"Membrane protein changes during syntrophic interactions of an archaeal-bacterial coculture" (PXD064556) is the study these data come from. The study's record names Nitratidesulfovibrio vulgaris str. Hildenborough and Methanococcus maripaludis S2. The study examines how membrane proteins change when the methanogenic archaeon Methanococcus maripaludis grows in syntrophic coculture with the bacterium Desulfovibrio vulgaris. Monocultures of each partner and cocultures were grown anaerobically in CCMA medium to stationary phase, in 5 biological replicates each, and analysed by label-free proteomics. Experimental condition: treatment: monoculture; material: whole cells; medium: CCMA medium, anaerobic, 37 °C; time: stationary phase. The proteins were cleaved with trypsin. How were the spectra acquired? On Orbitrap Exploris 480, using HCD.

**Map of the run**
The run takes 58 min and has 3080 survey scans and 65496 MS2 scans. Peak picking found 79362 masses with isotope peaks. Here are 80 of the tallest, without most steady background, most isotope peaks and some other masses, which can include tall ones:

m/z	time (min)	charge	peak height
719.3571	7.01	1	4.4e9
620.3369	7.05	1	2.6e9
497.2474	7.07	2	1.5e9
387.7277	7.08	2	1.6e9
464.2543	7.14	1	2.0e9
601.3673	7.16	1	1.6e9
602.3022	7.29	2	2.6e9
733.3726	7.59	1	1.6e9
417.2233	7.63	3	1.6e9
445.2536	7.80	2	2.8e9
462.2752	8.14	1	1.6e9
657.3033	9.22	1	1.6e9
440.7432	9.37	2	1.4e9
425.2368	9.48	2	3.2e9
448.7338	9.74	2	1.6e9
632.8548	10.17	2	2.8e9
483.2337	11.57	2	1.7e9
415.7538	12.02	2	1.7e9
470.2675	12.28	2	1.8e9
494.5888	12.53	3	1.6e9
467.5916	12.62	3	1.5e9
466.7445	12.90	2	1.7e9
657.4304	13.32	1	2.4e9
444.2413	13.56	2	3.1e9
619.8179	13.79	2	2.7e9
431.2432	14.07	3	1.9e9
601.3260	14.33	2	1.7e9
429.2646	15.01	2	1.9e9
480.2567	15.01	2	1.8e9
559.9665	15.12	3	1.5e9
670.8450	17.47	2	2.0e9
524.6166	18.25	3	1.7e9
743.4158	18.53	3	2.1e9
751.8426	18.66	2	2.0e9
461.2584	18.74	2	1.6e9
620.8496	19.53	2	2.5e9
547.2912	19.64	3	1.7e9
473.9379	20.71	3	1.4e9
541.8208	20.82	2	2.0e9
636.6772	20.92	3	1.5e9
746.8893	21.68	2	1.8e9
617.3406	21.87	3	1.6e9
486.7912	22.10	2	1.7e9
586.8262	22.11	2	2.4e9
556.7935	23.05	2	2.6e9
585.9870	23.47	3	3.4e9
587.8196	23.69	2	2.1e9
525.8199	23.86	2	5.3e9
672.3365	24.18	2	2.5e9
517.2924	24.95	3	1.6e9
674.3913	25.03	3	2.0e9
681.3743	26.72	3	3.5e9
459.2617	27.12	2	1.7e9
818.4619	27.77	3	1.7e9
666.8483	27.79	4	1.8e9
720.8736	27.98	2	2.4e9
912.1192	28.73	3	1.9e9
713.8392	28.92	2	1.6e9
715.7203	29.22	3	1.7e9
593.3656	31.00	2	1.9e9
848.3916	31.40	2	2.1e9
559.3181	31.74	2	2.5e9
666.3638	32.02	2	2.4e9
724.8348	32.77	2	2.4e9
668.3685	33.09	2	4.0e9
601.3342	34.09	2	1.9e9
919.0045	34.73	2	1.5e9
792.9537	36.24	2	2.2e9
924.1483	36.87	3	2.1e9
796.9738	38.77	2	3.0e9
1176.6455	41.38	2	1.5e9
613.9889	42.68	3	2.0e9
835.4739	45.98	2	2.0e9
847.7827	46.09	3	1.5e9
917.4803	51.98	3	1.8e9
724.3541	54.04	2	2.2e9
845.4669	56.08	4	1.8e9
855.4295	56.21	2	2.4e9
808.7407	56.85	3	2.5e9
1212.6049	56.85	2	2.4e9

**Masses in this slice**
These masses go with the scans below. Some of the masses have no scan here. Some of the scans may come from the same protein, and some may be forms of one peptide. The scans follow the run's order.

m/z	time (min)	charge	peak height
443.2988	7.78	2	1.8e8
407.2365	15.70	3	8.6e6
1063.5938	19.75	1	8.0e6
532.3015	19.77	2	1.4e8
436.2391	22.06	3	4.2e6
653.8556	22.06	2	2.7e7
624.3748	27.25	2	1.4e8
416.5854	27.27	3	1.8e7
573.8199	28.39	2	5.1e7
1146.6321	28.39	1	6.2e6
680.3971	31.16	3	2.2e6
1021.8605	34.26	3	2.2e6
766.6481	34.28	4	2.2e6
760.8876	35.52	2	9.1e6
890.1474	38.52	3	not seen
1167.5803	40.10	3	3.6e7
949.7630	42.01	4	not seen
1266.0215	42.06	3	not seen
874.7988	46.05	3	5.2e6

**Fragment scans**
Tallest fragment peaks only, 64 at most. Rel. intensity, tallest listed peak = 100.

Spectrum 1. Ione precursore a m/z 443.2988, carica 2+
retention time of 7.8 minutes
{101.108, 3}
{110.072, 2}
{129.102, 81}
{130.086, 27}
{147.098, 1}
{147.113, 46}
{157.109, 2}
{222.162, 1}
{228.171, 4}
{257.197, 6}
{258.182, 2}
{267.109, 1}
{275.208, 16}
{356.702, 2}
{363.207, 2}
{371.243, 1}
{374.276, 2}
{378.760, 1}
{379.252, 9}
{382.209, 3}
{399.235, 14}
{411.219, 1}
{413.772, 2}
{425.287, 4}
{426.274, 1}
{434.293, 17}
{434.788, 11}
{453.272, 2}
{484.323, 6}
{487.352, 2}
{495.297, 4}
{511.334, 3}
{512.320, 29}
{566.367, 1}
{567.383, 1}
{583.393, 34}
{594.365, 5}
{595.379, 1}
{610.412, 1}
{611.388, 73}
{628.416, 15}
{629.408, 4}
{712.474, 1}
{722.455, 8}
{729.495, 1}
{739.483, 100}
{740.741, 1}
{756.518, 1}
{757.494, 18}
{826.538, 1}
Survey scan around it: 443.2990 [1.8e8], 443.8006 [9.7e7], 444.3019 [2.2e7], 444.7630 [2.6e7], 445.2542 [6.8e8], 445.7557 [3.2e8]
Call: RIEIVKK
ID confidence: 0.50
Competing matches: RIELVKK (0.50)
I/L variants: identical fragment masses.
Protein: Phosphosulfolactate synthase (comA, A0A7J9S2A1)
Matched peaks (top candidate):
101.108: immonium K
129.102: y1-H2O
130.086: y1-NH3
147.113: y1
228.171: int VK
257.197: y2-H2O
258.182: y2-NH3
275.208: y2
371.243: a3
374.276: y3
382.209: b3-NH3
399.235: b3
434.293: p-H2O 2+
434.788: p-NH3 2+
484.323: a4
495.297: b4-NH3
512.320: b4
583.393: a5
594.365: b5-NH3
611.388: b5
722.455: b6-NH3
739.483: b6

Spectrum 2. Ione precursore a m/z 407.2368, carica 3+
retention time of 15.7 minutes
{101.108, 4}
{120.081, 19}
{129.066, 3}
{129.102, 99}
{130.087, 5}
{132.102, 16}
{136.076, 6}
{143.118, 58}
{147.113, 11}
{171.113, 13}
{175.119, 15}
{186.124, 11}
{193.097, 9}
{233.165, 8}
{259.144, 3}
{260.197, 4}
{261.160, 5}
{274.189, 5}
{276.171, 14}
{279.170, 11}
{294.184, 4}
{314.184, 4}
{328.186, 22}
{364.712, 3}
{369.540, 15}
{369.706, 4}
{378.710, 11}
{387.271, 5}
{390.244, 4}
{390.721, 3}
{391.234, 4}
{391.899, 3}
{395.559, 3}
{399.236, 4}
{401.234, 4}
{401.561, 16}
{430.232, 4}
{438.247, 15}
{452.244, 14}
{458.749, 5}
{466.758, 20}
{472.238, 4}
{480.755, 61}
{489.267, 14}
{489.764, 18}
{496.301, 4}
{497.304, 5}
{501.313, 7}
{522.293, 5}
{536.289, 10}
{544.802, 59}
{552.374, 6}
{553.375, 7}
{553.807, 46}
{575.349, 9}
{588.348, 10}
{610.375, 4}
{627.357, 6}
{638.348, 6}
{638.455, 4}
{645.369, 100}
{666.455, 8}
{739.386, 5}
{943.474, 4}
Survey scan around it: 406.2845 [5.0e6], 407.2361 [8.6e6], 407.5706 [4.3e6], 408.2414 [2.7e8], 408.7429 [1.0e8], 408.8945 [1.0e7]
Call: RGLRGDTFGKI
ID confidence: 0.99
Protein: Phosphosulfolactate synthase (comA, A0A7J9S2A1)
Matched peaks:
101.108: immonium K
120.081: immonium F
132.102: y1
260.197: y2
328.186: b6 2+
369.706: b7-H2O 2+
378.710: b7 2+
401.234: p-H2O 3+
401.561: p-NH3 3+
452.244: b8 2+
472.238: b9-NH3 2+
480.755: b9 2+
536.289: b10-NH3 2+
544.802: b10 2+
739.386: b7-NH3
943.474: b9-NH3

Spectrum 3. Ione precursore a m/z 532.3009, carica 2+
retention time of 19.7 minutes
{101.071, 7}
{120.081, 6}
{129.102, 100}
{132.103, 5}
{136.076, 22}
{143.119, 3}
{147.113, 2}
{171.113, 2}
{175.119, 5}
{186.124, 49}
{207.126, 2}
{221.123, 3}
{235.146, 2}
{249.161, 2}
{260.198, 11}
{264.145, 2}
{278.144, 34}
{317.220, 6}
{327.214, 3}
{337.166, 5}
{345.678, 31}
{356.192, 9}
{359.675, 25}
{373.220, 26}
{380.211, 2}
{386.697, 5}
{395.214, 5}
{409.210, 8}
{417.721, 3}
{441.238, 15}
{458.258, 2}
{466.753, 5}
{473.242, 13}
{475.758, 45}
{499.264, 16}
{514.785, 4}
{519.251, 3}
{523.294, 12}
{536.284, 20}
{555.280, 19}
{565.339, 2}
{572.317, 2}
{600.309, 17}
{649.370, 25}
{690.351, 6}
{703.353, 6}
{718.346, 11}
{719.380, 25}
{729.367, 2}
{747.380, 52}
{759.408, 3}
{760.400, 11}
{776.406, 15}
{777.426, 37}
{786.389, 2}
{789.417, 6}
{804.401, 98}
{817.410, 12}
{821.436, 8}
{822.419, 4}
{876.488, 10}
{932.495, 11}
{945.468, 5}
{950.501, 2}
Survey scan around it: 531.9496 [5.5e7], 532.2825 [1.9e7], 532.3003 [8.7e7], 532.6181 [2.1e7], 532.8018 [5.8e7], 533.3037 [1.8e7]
Compared with scan 2, the neutral mass is about 156.10 Da lighter. Shared peaks include that scan's y1 and y2. Shifted by that mass, divided by the ion's charge: scan 2's b10 2+ to 466.753 (b9 2+ here).
Call: GLRGDTFGKI
ID confidence: 0.99
Protein: Phosphosulfolactate synthase (comA, A0A7J9S2A1)
Matched peaks:
120.081: immonium F
132.103: y1
143.119: a2
171.113: b2
260.198: y2
317.220: y3
327.214: b3
466.753: b9 2+
499.264: b5
523.294: p-H2O 2+
565.339: y5
572.317: a6
600.309: b6
719.380: y7-H2O
729.367: b7-H2O
747.380: b7
776.406: a8
786.389: b8-H2O
804.401: b8
932.495: b9
Apparently also in the isolation window: RFHNYVQLYPTR [z=3] - y1 175.119, y3 373.220, b3 441.238, y4 536.284, b4 555.280, y5 649.370, b5 718.346, y6 777.426, b6 817.410, b7 945.468

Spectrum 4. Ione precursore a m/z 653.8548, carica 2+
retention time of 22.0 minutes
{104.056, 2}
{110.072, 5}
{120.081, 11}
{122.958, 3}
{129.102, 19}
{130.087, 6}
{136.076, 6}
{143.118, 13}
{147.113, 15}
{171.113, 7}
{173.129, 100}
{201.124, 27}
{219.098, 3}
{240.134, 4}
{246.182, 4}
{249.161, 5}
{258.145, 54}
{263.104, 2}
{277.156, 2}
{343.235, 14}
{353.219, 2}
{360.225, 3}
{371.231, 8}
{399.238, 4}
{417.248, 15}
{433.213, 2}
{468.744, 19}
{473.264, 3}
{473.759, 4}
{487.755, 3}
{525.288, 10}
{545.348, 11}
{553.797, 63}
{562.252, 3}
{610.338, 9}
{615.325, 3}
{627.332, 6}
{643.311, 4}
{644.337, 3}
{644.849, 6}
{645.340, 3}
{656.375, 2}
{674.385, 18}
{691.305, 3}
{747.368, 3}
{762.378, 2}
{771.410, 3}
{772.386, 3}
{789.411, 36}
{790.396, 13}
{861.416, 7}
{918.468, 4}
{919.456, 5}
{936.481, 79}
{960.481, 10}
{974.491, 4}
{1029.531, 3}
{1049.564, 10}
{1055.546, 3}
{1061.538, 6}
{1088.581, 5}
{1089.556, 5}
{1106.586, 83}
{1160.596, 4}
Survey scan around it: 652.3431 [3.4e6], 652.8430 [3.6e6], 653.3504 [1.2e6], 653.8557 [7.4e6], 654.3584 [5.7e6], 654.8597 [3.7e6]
Call: SIGLFDEKGNVK
ID confidence: 0.99
Protein: Phosphosulfolactate synthase (comA, A0A7J9S2A1)
Matched peaks:
120.081: immonium F
129.102: y1-H2O
130.087: y1-NH3
143.118: int IG-CO
147.113: y1
171.113: int IG
173.129: a2
201.124: b2
240.134: b3-H2O
246.182: y2
258.145: b3
263.104: int FD
343.235: a4
353.219: b4-H2O
360.225: y3
371.231: b4
399.238: y4-H2O
417.248: y4
468.744: y8 2+
525.288: y9 2+
545.348: y5
553.797: y10 2+
610.338: y11 2+
644.849: p-H2O 2+
645.340: p-NH3 2+
656.375: y6-H2O
674.385: y6
772.386: y7-NH3
789.411: y7
918.468: y8-H2O
919.456: y8-NH3
936.481: y8
1049.564: y9
1061.538: b10
1088.581: y10-H2O
1089.556: y10-NH3
1106.586: y10
1160.596: b11

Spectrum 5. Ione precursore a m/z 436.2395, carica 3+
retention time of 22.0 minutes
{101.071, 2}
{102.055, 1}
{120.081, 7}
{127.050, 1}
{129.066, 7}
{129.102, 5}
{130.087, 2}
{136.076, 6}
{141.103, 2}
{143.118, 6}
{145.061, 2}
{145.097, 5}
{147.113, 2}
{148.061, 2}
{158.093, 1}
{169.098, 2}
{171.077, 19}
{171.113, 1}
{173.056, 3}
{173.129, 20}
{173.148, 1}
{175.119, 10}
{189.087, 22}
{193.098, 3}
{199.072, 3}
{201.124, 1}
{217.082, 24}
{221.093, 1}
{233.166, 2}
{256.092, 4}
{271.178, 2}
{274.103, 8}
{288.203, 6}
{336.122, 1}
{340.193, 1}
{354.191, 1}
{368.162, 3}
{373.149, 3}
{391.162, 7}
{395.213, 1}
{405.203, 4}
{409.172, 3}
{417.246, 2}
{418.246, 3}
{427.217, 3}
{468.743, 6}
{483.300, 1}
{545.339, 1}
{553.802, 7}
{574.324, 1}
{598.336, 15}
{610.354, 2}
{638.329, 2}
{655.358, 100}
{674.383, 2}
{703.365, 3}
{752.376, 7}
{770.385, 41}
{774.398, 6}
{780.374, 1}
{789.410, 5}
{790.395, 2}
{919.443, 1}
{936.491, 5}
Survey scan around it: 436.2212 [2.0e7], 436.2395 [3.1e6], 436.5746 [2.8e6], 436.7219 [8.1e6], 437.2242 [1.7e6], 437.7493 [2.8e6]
Same neutral mass as scan 4, in a different charge state and at about the same time. Recurring here: scan 4's y1, y4, y5, y6, y7, y8, y8 2+ and y10 2+.
Call: SIGLFDEKGNVK
ID confidence: 0.90
Protein: Phosphosulfolactate synthase (comA, A0A7J9S2A1)
Matched peaks:
102.055: immonium E
120.081: immonium F
129.102: y1-H2O
130.087: y1-NH3
147.113: y1
173.129: a2
201.124: b2
395.213: y7 2+
417.246: y4
468.743: y8 2+
545.339: y5
553.802: y10 2+
674.383: y6
789.410: y7
919.443: y8-NH3
936.491: y8
Apparently also in the isolation window: TDGYFIR [z=2] - y1 175.119, b2 217.082, b3 274.103, y2 288.203, y4 598.336, y5 655.358, y6 770.385

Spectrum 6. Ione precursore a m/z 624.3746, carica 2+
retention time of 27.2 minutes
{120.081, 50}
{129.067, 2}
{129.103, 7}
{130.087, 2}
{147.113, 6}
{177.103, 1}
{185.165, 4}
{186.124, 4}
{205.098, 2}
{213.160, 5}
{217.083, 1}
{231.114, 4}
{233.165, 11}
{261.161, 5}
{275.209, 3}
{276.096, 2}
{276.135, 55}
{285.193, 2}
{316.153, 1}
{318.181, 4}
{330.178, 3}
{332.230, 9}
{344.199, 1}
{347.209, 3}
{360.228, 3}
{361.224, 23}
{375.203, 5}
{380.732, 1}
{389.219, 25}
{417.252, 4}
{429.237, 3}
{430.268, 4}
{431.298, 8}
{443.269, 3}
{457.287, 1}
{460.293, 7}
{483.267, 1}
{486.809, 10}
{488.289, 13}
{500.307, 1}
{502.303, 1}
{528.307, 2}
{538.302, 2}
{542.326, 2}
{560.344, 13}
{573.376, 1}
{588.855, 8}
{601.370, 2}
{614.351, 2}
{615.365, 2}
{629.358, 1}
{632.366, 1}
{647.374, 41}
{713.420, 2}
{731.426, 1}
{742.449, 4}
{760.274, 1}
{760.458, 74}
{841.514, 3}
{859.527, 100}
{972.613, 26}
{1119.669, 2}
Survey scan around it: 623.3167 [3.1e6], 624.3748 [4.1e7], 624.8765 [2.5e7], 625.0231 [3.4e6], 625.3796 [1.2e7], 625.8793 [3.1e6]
Call: AGFIVLSEVGKK
ID confidence: 0.99
Protein: Phosphosulfolactate synthase (comA, A0A7J9S2A1)
Matched peaks:
120.081: immonium F
129.067: b2
129.103: y1-H2O
130.087: y1-NH3
147.113: y1
177.103: int GF-CO
185.165: int IV-CO
186.124: int GK
205.098: int GF
213.160: int IV
217.083: int SE
233.165: int FI-CO
261.161: int FI
275.209: y2
276.135: b3
285.193: int VGK
316.153: int SEV
318.181: int GFI
332.230: y3
360.228: int FIV
361.224: a4
380.732: y7 2+
389.219: b4
417.252: int GFIV
429.237: int VLSE
430.268: y8 2+
431.298: y4
460.293: a5
486.809: y9 2+
488.289: b5
542.326: y5-H2O
560.344: y5
573.376: a6
588.855: y11 2+
601.370: b6
615.365: p-H2O 2+
629.358: y6-H2O
647.374: y6
742.449: y7-H2O
760.458: y7
841.514: y8-H2O
859.527: y8
972.613: y9
1119.669: y10

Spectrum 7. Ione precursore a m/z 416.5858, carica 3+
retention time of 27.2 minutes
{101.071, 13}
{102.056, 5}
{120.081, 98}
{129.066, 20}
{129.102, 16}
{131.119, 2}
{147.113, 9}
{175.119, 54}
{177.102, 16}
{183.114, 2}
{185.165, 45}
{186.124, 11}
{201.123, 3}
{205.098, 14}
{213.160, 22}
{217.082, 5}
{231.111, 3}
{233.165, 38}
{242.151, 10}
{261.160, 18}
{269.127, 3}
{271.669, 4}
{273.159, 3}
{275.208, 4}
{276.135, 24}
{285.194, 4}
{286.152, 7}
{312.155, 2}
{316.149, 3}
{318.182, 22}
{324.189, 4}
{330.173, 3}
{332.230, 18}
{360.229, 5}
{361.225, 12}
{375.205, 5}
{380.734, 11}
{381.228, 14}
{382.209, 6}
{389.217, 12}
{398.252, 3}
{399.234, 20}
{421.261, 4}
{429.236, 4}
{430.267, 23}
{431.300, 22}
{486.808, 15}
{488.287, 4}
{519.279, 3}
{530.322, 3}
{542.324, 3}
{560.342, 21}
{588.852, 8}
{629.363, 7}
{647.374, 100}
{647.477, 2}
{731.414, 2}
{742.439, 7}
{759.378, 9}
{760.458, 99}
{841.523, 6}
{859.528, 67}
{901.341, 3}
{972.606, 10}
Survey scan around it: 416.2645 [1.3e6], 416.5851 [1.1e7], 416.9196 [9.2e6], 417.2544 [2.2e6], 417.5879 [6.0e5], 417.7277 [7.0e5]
Same neutral mass as scan 6, in a different charge state and at about the same time. Recurring here: scan 6's y6, y7, y7 2+, y8, y8 2+, y9, y9 2+ and y11 2+.
Call: AGFIVLSEVGKK
ID confidence: 0.99
Protein: Phosphosulfolactate synthase (comA, A0A7J9S2A1)
Matched peaks:
101.071: a2
102.056: immonium E
120.081: immonium F
129.066: b2
129.102: y1-H2O
147.113: y1
177.102: int GF-CO
183.114: int LS-H2O
185.165: int IV-CO
186.124: int GK
201.123: int LS
205.098: int GF
213.160: int IV
217.082: int SE
233.165: int FI-CO
261.160: int FI
271.669: y5-H2O 2+
275.208: y2
276.135: b3
285.194: int VGK
316.149: int SEV
318.182: int GFI
324.189: y6 2+
332.230: y3
360.229: int FIV
361.225: a4
380.734: y7 2+
389.217: b4
421.261: y8-H2O 2+
429.236: int VLSE
430.267: y8 2+
431.300: y4
486.808: y9 2+
488.287: b5
560.342: y5
588.852: y11 2+
629.363: y6-H2O
647.374: y6
742.439: y7-H2O
760.458: y7
841.523: y8-H2O
859.528: y8
972.606: y9

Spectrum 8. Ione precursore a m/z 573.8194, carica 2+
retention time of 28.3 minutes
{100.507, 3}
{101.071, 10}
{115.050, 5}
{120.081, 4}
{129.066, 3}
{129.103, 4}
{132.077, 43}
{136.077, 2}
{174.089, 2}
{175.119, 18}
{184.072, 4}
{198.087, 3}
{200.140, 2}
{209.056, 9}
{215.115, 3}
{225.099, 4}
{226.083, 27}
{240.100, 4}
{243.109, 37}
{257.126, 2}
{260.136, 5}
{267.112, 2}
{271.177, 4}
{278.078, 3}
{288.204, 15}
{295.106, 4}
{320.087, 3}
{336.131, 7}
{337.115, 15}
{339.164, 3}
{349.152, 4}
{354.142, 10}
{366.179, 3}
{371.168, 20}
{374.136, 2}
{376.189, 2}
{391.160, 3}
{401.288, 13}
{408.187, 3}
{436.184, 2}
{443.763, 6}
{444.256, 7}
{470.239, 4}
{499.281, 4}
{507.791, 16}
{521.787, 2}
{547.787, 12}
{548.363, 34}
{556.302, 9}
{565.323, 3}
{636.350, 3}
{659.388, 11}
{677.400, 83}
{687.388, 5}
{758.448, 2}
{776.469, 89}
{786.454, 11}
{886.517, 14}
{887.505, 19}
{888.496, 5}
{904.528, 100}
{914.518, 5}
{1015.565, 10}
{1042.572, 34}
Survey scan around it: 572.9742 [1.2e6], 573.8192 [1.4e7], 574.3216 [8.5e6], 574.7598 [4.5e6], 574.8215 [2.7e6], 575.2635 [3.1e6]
Call: NQQVEFILR
ID confidence: 0.99
Protein: Phosphosulfolactate synthase (comA, A0A7J9S2A1)
Matched peaks:
101.071: immonium Q
120.081: immonium F
175.119: y1
215.115: a2
225.099: b2-H2O
226.083: b2-NH3
243.109: b2
257.126: int QQ
271.177: y2-NH3
288.204: y2
354.142: b3-NH3
371.168: b3
376.189: int VEF
401.288: y3
443.763: y7-H2O 2+
444.256: y7-NH3 2+
470.239: b4
507.791: y8-H2O 2+
659.388: y5-H2O
677.400: y5
776.469: y6
886.517: y7-H2O
887.505: y7-NH3
904.528: y7
1015.565: y8-NH3

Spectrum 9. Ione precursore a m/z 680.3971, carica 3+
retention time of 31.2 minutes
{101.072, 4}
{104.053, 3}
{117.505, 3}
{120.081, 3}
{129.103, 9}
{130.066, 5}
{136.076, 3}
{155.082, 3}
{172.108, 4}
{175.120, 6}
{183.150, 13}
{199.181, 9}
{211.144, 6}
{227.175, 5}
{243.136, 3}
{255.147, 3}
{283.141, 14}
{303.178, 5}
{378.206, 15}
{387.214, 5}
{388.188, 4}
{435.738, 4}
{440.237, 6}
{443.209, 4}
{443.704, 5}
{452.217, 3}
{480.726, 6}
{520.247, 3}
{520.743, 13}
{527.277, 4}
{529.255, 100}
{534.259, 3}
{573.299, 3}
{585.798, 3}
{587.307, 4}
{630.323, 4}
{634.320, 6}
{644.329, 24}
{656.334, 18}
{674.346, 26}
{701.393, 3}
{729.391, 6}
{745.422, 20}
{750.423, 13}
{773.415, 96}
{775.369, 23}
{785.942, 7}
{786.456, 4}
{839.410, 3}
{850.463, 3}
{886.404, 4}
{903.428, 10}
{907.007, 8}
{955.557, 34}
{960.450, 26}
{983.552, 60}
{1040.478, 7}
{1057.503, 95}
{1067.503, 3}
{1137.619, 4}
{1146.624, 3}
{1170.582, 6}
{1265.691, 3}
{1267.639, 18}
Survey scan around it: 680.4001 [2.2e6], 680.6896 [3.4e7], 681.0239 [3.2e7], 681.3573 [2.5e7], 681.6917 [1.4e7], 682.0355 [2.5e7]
Call: IILEAPQKNQQVEFILR
ID confidence: 0.90
Protein: Phosphosulfolactate synthase (comA, A0A7J9S2A1)
Matched peaks:
101.072: immonium Q
120.081: immonium F
175.120: y1
199.181: a2
227.175: b2
750.423: y12 2+
785.942: y13 2+
850.463: y14 2+
907.007: y15 2+
1146.624: y9
Apparently also in the isolation window: RVMWTVPLPGQMGFHQR [z=3] - y2 303.178, y3 440.237, b4 573.299, y4 587.307, y5 644.329, b5 674.346, b6 773.415, y6 775.369, y7 903.428, y8 960.450, b8 983.552, y9 1057.503, y10 1170.582, b11 1265.691, y11 1267.639

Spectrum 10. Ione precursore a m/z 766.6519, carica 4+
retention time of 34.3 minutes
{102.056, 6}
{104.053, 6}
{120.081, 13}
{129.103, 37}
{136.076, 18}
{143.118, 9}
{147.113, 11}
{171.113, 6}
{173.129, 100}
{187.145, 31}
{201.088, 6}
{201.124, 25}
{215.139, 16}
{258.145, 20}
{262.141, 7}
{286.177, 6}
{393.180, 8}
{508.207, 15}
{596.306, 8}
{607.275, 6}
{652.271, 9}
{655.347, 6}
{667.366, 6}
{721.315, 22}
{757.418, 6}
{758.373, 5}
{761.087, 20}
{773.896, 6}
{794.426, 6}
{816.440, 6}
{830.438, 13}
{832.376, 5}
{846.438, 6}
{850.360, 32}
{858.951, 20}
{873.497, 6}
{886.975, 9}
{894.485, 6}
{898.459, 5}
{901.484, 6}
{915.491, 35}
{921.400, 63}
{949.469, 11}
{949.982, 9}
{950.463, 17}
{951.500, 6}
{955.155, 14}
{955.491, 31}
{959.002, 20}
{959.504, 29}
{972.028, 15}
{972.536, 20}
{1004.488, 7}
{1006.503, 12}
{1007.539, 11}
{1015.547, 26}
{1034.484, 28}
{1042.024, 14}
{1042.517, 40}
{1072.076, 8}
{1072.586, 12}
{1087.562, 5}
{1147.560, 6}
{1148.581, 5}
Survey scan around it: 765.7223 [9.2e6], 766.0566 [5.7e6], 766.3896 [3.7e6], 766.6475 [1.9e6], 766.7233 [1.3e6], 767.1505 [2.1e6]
Against scan 4, this peptide measures about 1756.88 Da heavier. The peaks in common include that scan's b2, b3 and y1.
Call: SIGLFDEKGNVKKEELEILAENVDMDK
ID confidence: 0.99
Protein: Phosphosulfolactate synthase (comA, A0A7J9S2A1)
Matched peaks:
102.056: immonium E
104.053: immonium M
120.081: immonium F
129.103: y1-H2O
143.118: int IG-CO
147.113: y1
171.113: int IG
173.129: a2
201.088: int AE
201.124: b2
258.145: b3
262.141: y2
393.180: y3
508.207: y4
607.275: y5
721.315: y6
850.360: y7
894.485: b16 2+
898.459: y23 3+
921.400: y8
955.155: y25 3+
955.491: y25 3+ M+1
959.002: b17 2+
959.504: b17 2+ M+1
1015.547: b18 2+
1034.484: y9
1072.076: b19 2+
1072.586: b19 2+ M+1
1087.562: y19 2+
1147.560: y10

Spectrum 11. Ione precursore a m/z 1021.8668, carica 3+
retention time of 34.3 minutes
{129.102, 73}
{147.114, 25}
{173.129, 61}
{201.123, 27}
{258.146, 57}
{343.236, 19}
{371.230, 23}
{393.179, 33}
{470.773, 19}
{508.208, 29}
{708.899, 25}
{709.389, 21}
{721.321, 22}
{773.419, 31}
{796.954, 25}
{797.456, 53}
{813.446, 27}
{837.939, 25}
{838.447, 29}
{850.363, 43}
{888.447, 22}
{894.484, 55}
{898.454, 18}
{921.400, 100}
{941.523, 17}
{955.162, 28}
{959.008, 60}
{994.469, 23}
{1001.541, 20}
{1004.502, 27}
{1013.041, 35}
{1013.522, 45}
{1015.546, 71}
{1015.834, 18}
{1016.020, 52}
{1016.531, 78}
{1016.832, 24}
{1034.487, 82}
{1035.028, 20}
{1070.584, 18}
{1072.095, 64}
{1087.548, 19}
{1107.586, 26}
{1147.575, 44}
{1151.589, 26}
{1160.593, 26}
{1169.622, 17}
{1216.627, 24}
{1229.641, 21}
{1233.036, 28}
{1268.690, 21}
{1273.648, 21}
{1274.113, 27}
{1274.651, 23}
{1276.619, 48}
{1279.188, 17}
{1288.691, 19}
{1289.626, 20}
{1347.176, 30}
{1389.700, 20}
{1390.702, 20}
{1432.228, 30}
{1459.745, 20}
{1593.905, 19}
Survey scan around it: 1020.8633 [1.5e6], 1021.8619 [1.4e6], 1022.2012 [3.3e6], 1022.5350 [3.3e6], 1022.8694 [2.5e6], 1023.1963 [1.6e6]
Same neutral mass as scan 10, at another charge and at about the same time. Recurring here: scan 10's y3, y4, y6, y7, y8, y9, y10 and y19 2+.
Call: SIGLFDEKGNVKKEELEILAENVDMDK
ID confidence: 0.99
Protein: Phosphosulfolactate synthase (comA, A0A7J9S2A1)
Matched peaks:
129.102: y1-H2O
147.114: y1
173.129: a2
201.123: b2
258.146: b3
343.236: a4
371.230: b4
393.179: y3
508.208: y4
708.899: b13 2+
721.321: y6
773.419: b14 2+
837.939: b15 2+
838.447: b15 2+ M+1
850.363: y7
888.447: y15 2+
894.484: b16 2+
921.400: y8
959.008: b17 2+
1015.546: b18 2+
1034.487: y9
1072.095: b19 2+
1087.548: y19 2+
1147.575: y10
1151.589: y20 2+
1160.593: b11
1273.648: y22 2+
1276.619: y11
1288.691: b12
1347.176: y23 2+
1389.700: y12
1390.702: y12 M+1
1432.228: y25 2+

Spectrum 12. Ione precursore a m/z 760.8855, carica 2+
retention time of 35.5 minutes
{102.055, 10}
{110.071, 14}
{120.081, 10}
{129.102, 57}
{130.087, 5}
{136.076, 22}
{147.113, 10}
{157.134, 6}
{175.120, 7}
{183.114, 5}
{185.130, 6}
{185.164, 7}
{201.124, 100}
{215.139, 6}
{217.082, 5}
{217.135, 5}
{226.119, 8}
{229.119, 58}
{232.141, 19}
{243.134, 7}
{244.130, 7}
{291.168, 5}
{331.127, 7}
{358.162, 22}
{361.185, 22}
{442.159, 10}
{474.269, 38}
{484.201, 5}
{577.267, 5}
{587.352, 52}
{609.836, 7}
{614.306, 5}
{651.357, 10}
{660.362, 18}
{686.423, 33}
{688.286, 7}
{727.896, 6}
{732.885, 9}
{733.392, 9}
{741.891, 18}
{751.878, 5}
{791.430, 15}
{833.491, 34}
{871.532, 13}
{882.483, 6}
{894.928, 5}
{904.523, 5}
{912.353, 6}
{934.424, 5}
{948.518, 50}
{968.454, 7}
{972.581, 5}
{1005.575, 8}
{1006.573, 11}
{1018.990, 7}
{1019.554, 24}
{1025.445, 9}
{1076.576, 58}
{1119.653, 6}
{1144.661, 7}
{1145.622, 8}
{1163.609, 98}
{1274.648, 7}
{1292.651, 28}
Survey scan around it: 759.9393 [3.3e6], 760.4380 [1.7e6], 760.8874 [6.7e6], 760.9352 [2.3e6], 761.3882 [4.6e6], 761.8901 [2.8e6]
Call: DLESGADFVIIEGR
ID confidence: 0.99
Protein: Phosphosulfolactate synthase (comA, A0A7J9S2A1)
Matched peaks:
102.055: immonium E
120.081: immonium F
175.120: y1
201.124: a2
215.139: int LE-CO
217.082: int ES
229.119: b2
232.141: y2
243.134: int LE
331.127: int SGAD
358.162: b3
361.185: y3
474.269: y4
484.201: b5-H2O
587.352: y5
686.423: y6
688.286: b7
751.878: p-H2O 2+
833.491: y7
934.424: b9
948.518: y8
1019.554: y9
1076.576: y10
1163.609: y11
1274.648: y12-H2O
1292.651: y12

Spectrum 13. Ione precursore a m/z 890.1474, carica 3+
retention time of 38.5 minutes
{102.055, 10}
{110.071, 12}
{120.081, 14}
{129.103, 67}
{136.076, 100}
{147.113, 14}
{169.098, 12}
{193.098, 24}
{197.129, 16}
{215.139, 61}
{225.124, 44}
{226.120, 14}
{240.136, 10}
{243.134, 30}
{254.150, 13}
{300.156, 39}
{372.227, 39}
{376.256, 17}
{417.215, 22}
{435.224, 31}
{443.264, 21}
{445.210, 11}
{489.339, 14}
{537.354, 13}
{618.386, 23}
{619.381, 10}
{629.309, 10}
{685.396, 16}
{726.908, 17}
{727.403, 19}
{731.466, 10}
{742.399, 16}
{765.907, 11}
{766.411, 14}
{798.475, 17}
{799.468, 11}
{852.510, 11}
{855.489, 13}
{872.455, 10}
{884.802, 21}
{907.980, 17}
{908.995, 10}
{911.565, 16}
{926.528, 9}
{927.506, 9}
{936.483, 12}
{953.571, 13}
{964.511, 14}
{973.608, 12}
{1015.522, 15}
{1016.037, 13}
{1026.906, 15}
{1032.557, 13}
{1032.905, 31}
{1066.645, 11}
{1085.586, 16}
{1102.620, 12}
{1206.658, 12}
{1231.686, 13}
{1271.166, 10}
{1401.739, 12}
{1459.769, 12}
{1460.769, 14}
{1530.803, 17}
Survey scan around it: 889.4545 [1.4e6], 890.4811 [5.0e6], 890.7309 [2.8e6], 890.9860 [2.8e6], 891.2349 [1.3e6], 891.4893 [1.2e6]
Call: KEELEILAENVDMDKIILEAPQK
ID confidence: 0.90
Protein: Phosphosulfolactate synthase (comA, A0A7J9S2A1)
Matched peaks:
102.055: immonium E
129.103: y1-H2O
147.113: y1
240.136: b2-H2O
372.227: y3
443.264: y4
629.309: b5
685.396: y6
742.399: b6
798.475: y7
855.489: b7
911.565: y8
926.528: b8
Apparently also in the isolation window: ELGYPAIVRPAFTLGGTGGGIANNEEELIEITKK [z=4] - b2 243.134, b3 300.156, y3 376.256, y4 489.339, y5 618.386, y6 731.466, y10 1231.686, y12 1459.769, y13 1530.803

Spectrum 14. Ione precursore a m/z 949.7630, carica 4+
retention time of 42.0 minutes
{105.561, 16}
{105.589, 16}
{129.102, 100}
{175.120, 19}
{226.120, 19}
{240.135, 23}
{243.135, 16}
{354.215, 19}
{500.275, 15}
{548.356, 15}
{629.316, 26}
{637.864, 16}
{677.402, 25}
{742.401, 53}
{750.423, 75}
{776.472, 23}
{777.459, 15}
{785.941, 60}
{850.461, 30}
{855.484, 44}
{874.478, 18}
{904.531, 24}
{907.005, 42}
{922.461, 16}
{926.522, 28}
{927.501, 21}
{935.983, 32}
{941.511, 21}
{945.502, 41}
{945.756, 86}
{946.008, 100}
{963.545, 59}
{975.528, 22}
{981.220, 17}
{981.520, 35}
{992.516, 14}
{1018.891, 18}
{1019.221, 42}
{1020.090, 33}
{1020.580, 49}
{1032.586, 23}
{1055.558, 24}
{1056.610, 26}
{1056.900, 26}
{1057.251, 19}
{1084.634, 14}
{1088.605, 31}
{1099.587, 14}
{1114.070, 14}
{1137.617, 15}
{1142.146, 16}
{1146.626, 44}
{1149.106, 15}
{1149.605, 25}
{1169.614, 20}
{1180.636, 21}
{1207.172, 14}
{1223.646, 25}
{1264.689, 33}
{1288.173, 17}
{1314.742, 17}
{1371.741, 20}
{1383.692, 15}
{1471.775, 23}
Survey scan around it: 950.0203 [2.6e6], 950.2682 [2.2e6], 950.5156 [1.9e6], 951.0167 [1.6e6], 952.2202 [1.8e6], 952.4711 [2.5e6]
Compared with scan 13, this peptide measures about 1127.60 Da heavier. Recurring here: that scan's b5, b6, b7 and b8.
Call: KEELEILAENVDMDKIILEAPQKNQQVEFILR
ID confidence: 0.99
Protein: Phosphosulfolactate synthase (comA, A0A7J9S2A1)
Matched peaks:
175.120: y1
226.120: int PQ
240.135: b2-H2O
243.135: int EL
354.215: int PQK
500.275: b4
548.356: y4
629.316: b5
637.864: y10 2+
677.402: y5
742.401: b6
750.423: y12 2+
776.472: y6
785.941: y13 2+
850.461: y14 2+
855.484: b7
904.531: y7
907.005: y15 2+
926.522: b8
935.983: b16 2+
945.502: p-NH3 4+
945.756: p-NH3 4+ M+1
946.008: p-NH3 4+ M+2
963.545: y16 2+
992.516: b17 2+
1018.891: y26 3+
1019.221: y26 3+ M+1
1020.090: y17 2+
1032.586: y8
1055.558: b9
1099.587: y28 3+
1146.626: y9
1149.106: b20 2+
1149.605: b20 2+ M+1
1169.614: b10
1207.172: y20 2+
1264.689: y21 2+
1383.692: b12

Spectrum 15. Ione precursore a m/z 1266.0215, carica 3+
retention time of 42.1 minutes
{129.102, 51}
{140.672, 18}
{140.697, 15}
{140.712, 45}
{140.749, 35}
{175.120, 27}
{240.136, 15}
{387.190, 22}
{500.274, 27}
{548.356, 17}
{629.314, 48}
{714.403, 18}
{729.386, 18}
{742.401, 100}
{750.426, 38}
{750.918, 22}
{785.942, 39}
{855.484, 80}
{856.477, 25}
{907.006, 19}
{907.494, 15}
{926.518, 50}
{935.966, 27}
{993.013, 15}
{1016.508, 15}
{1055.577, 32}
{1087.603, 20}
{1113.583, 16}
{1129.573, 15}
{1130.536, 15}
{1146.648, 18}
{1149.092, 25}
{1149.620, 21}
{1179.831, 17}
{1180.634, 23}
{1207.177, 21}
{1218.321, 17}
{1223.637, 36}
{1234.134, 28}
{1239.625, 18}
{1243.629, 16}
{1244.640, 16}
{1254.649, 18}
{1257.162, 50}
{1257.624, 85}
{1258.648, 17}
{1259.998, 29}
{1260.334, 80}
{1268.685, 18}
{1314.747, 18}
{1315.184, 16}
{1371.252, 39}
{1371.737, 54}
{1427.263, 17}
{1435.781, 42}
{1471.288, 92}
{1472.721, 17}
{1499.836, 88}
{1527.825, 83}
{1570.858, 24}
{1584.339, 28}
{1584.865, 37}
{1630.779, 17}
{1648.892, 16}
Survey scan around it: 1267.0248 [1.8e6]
The same neutral mass as scan 14, at another charge and at about the same time. The peaks in common include scan 14's b20 2+, y1, y4, y9, y12 2+, y13 2+, y15 2+ and y20 2+.
Call: KEELEILAENVDMDKIILEAPQKNQQVEFILR
ID confidence: 0.99
Protein: Phosphosulfolactate synthase (comA, A0A7J9S2A1)
Matched peaks:
175.120: y1
240.136: b2-H2O
387.190: b3
500.274: b4
548.356: y4
629.314: b5
714.403: a6
742.401: b6
750.426: y12 2+
785.942: y13 2+
855.484: b7
907.006: y15 2+
926.518: b8
935.966: b16 2+
1055.577: b9
1113.583: b19 2+
1146.648: y9
1149.092: b20 2+
1207.177: y20 2+
1259.998: p-H2O 3+
1260.334: p-NH3 3+
1268.685: b11
1371.252: y23 2+
1427.263: y24-NH3 2+
1435.781: y24 2+
1471.288: y25 2+
1499.836: y12
1527.825: y26 2+
1570.858: y13
1584.339: y27 2+
1648.892: y28 2+

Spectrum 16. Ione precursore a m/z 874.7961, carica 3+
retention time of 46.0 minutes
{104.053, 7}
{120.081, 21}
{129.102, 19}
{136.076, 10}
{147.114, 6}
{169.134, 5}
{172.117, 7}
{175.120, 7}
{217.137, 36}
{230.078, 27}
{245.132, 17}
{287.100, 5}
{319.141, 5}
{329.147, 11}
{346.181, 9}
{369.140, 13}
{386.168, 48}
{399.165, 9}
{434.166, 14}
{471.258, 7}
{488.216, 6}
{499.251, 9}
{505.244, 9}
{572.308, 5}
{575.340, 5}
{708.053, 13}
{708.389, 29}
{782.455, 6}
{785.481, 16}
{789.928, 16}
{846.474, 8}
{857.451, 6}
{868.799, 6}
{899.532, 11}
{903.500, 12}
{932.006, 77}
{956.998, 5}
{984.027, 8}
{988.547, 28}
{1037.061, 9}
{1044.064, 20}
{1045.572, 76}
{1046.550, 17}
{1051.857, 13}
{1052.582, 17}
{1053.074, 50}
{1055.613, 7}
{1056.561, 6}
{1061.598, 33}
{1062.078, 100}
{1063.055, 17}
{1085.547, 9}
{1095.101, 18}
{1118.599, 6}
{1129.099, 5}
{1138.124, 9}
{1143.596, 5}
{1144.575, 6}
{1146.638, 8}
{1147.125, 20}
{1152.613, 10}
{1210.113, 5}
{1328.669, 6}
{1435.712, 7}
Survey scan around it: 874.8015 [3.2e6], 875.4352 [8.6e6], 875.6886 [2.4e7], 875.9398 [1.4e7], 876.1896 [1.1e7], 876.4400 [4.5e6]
Call: FGNDVNLGNISFEEVISLETLRR
ID confidence: 0.90
Protein: Phosphosulfolactate synthase (comA, A0A7J9S2A1)
Matched peaks:
120.081: immonium F
175.120: y1
287.100: int GND
319.141: b3
329.147: int NDV
386.168: int GNDV
434.166: b4
789.928: y13 2+
846.474: y14 2+
868.799: p-H2O 3+
903.500: y15 2+
932.006: y16 2+
988.547: y17 2+
1037.061: y18-NH3 2+
1045.572: y18 2+
1095.101: y19 2+
1143.596: y20-H2O 2+
1152.613: y20 2+
Apparently also in the isolation window: MITPWDVSDDLDYKKTMEQFGVNPISEIVK [z=4] - y1 147.114, b2 245.132, b3 346.181, y5 575.340, y7 785.481, y10 1055.613

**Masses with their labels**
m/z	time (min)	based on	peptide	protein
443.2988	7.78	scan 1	RIEIVKK (I or L uncertain)	comA
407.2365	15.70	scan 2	RGLRGDTFGKI	comA
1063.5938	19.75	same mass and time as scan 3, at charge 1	GLRGDTFGKI	comA
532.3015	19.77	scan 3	GLRGDTFGKI	comA
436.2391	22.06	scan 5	SIGLFDEKGNVK	comA
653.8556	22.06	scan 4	SIGLFDEKGNVK	comA
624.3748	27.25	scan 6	AGFIVLSEVGKK	comA
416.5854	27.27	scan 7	AGFIVLSEVGKK	comA
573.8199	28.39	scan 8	NQQVEFILR	comA
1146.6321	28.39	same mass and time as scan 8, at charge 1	NQQVEFILR	comA
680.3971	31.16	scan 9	IILEAPQKNQQVEFILR	comA
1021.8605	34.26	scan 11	SIGLFDEKGNVKKEELEILAENVDMDK	comA
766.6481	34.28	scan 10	SIGLFDEKGNVKKEELEILAENVDMDK	comA
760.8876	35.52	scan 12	DLESGADFVIIEGR	comA
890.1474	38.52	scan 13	KEELEILAENVDMDKIILEAPQK	comA
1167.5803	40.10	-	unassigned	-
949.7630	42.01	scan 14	KEELEILAENVDMDKIILEAPQKNQQVEFILR	comA
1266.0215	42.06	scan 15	KEELEILAENVDMDKIILEAPQKNQQVEFILR	comA
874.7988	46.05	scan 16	FGNDVNLGNISFEEVISLETLRR	comA

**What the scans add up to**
- Scans 1, 2, 3, 4, 5, 6, 7, 8, 9, 10, 11, 12, 13, 14, 15 and 16: 12 peptides of Phosphosulfolactate synthase (comA, A0A7J9S2A1). These scans cover residues 126-137, 150-170 and 175-251 of its 251 residues.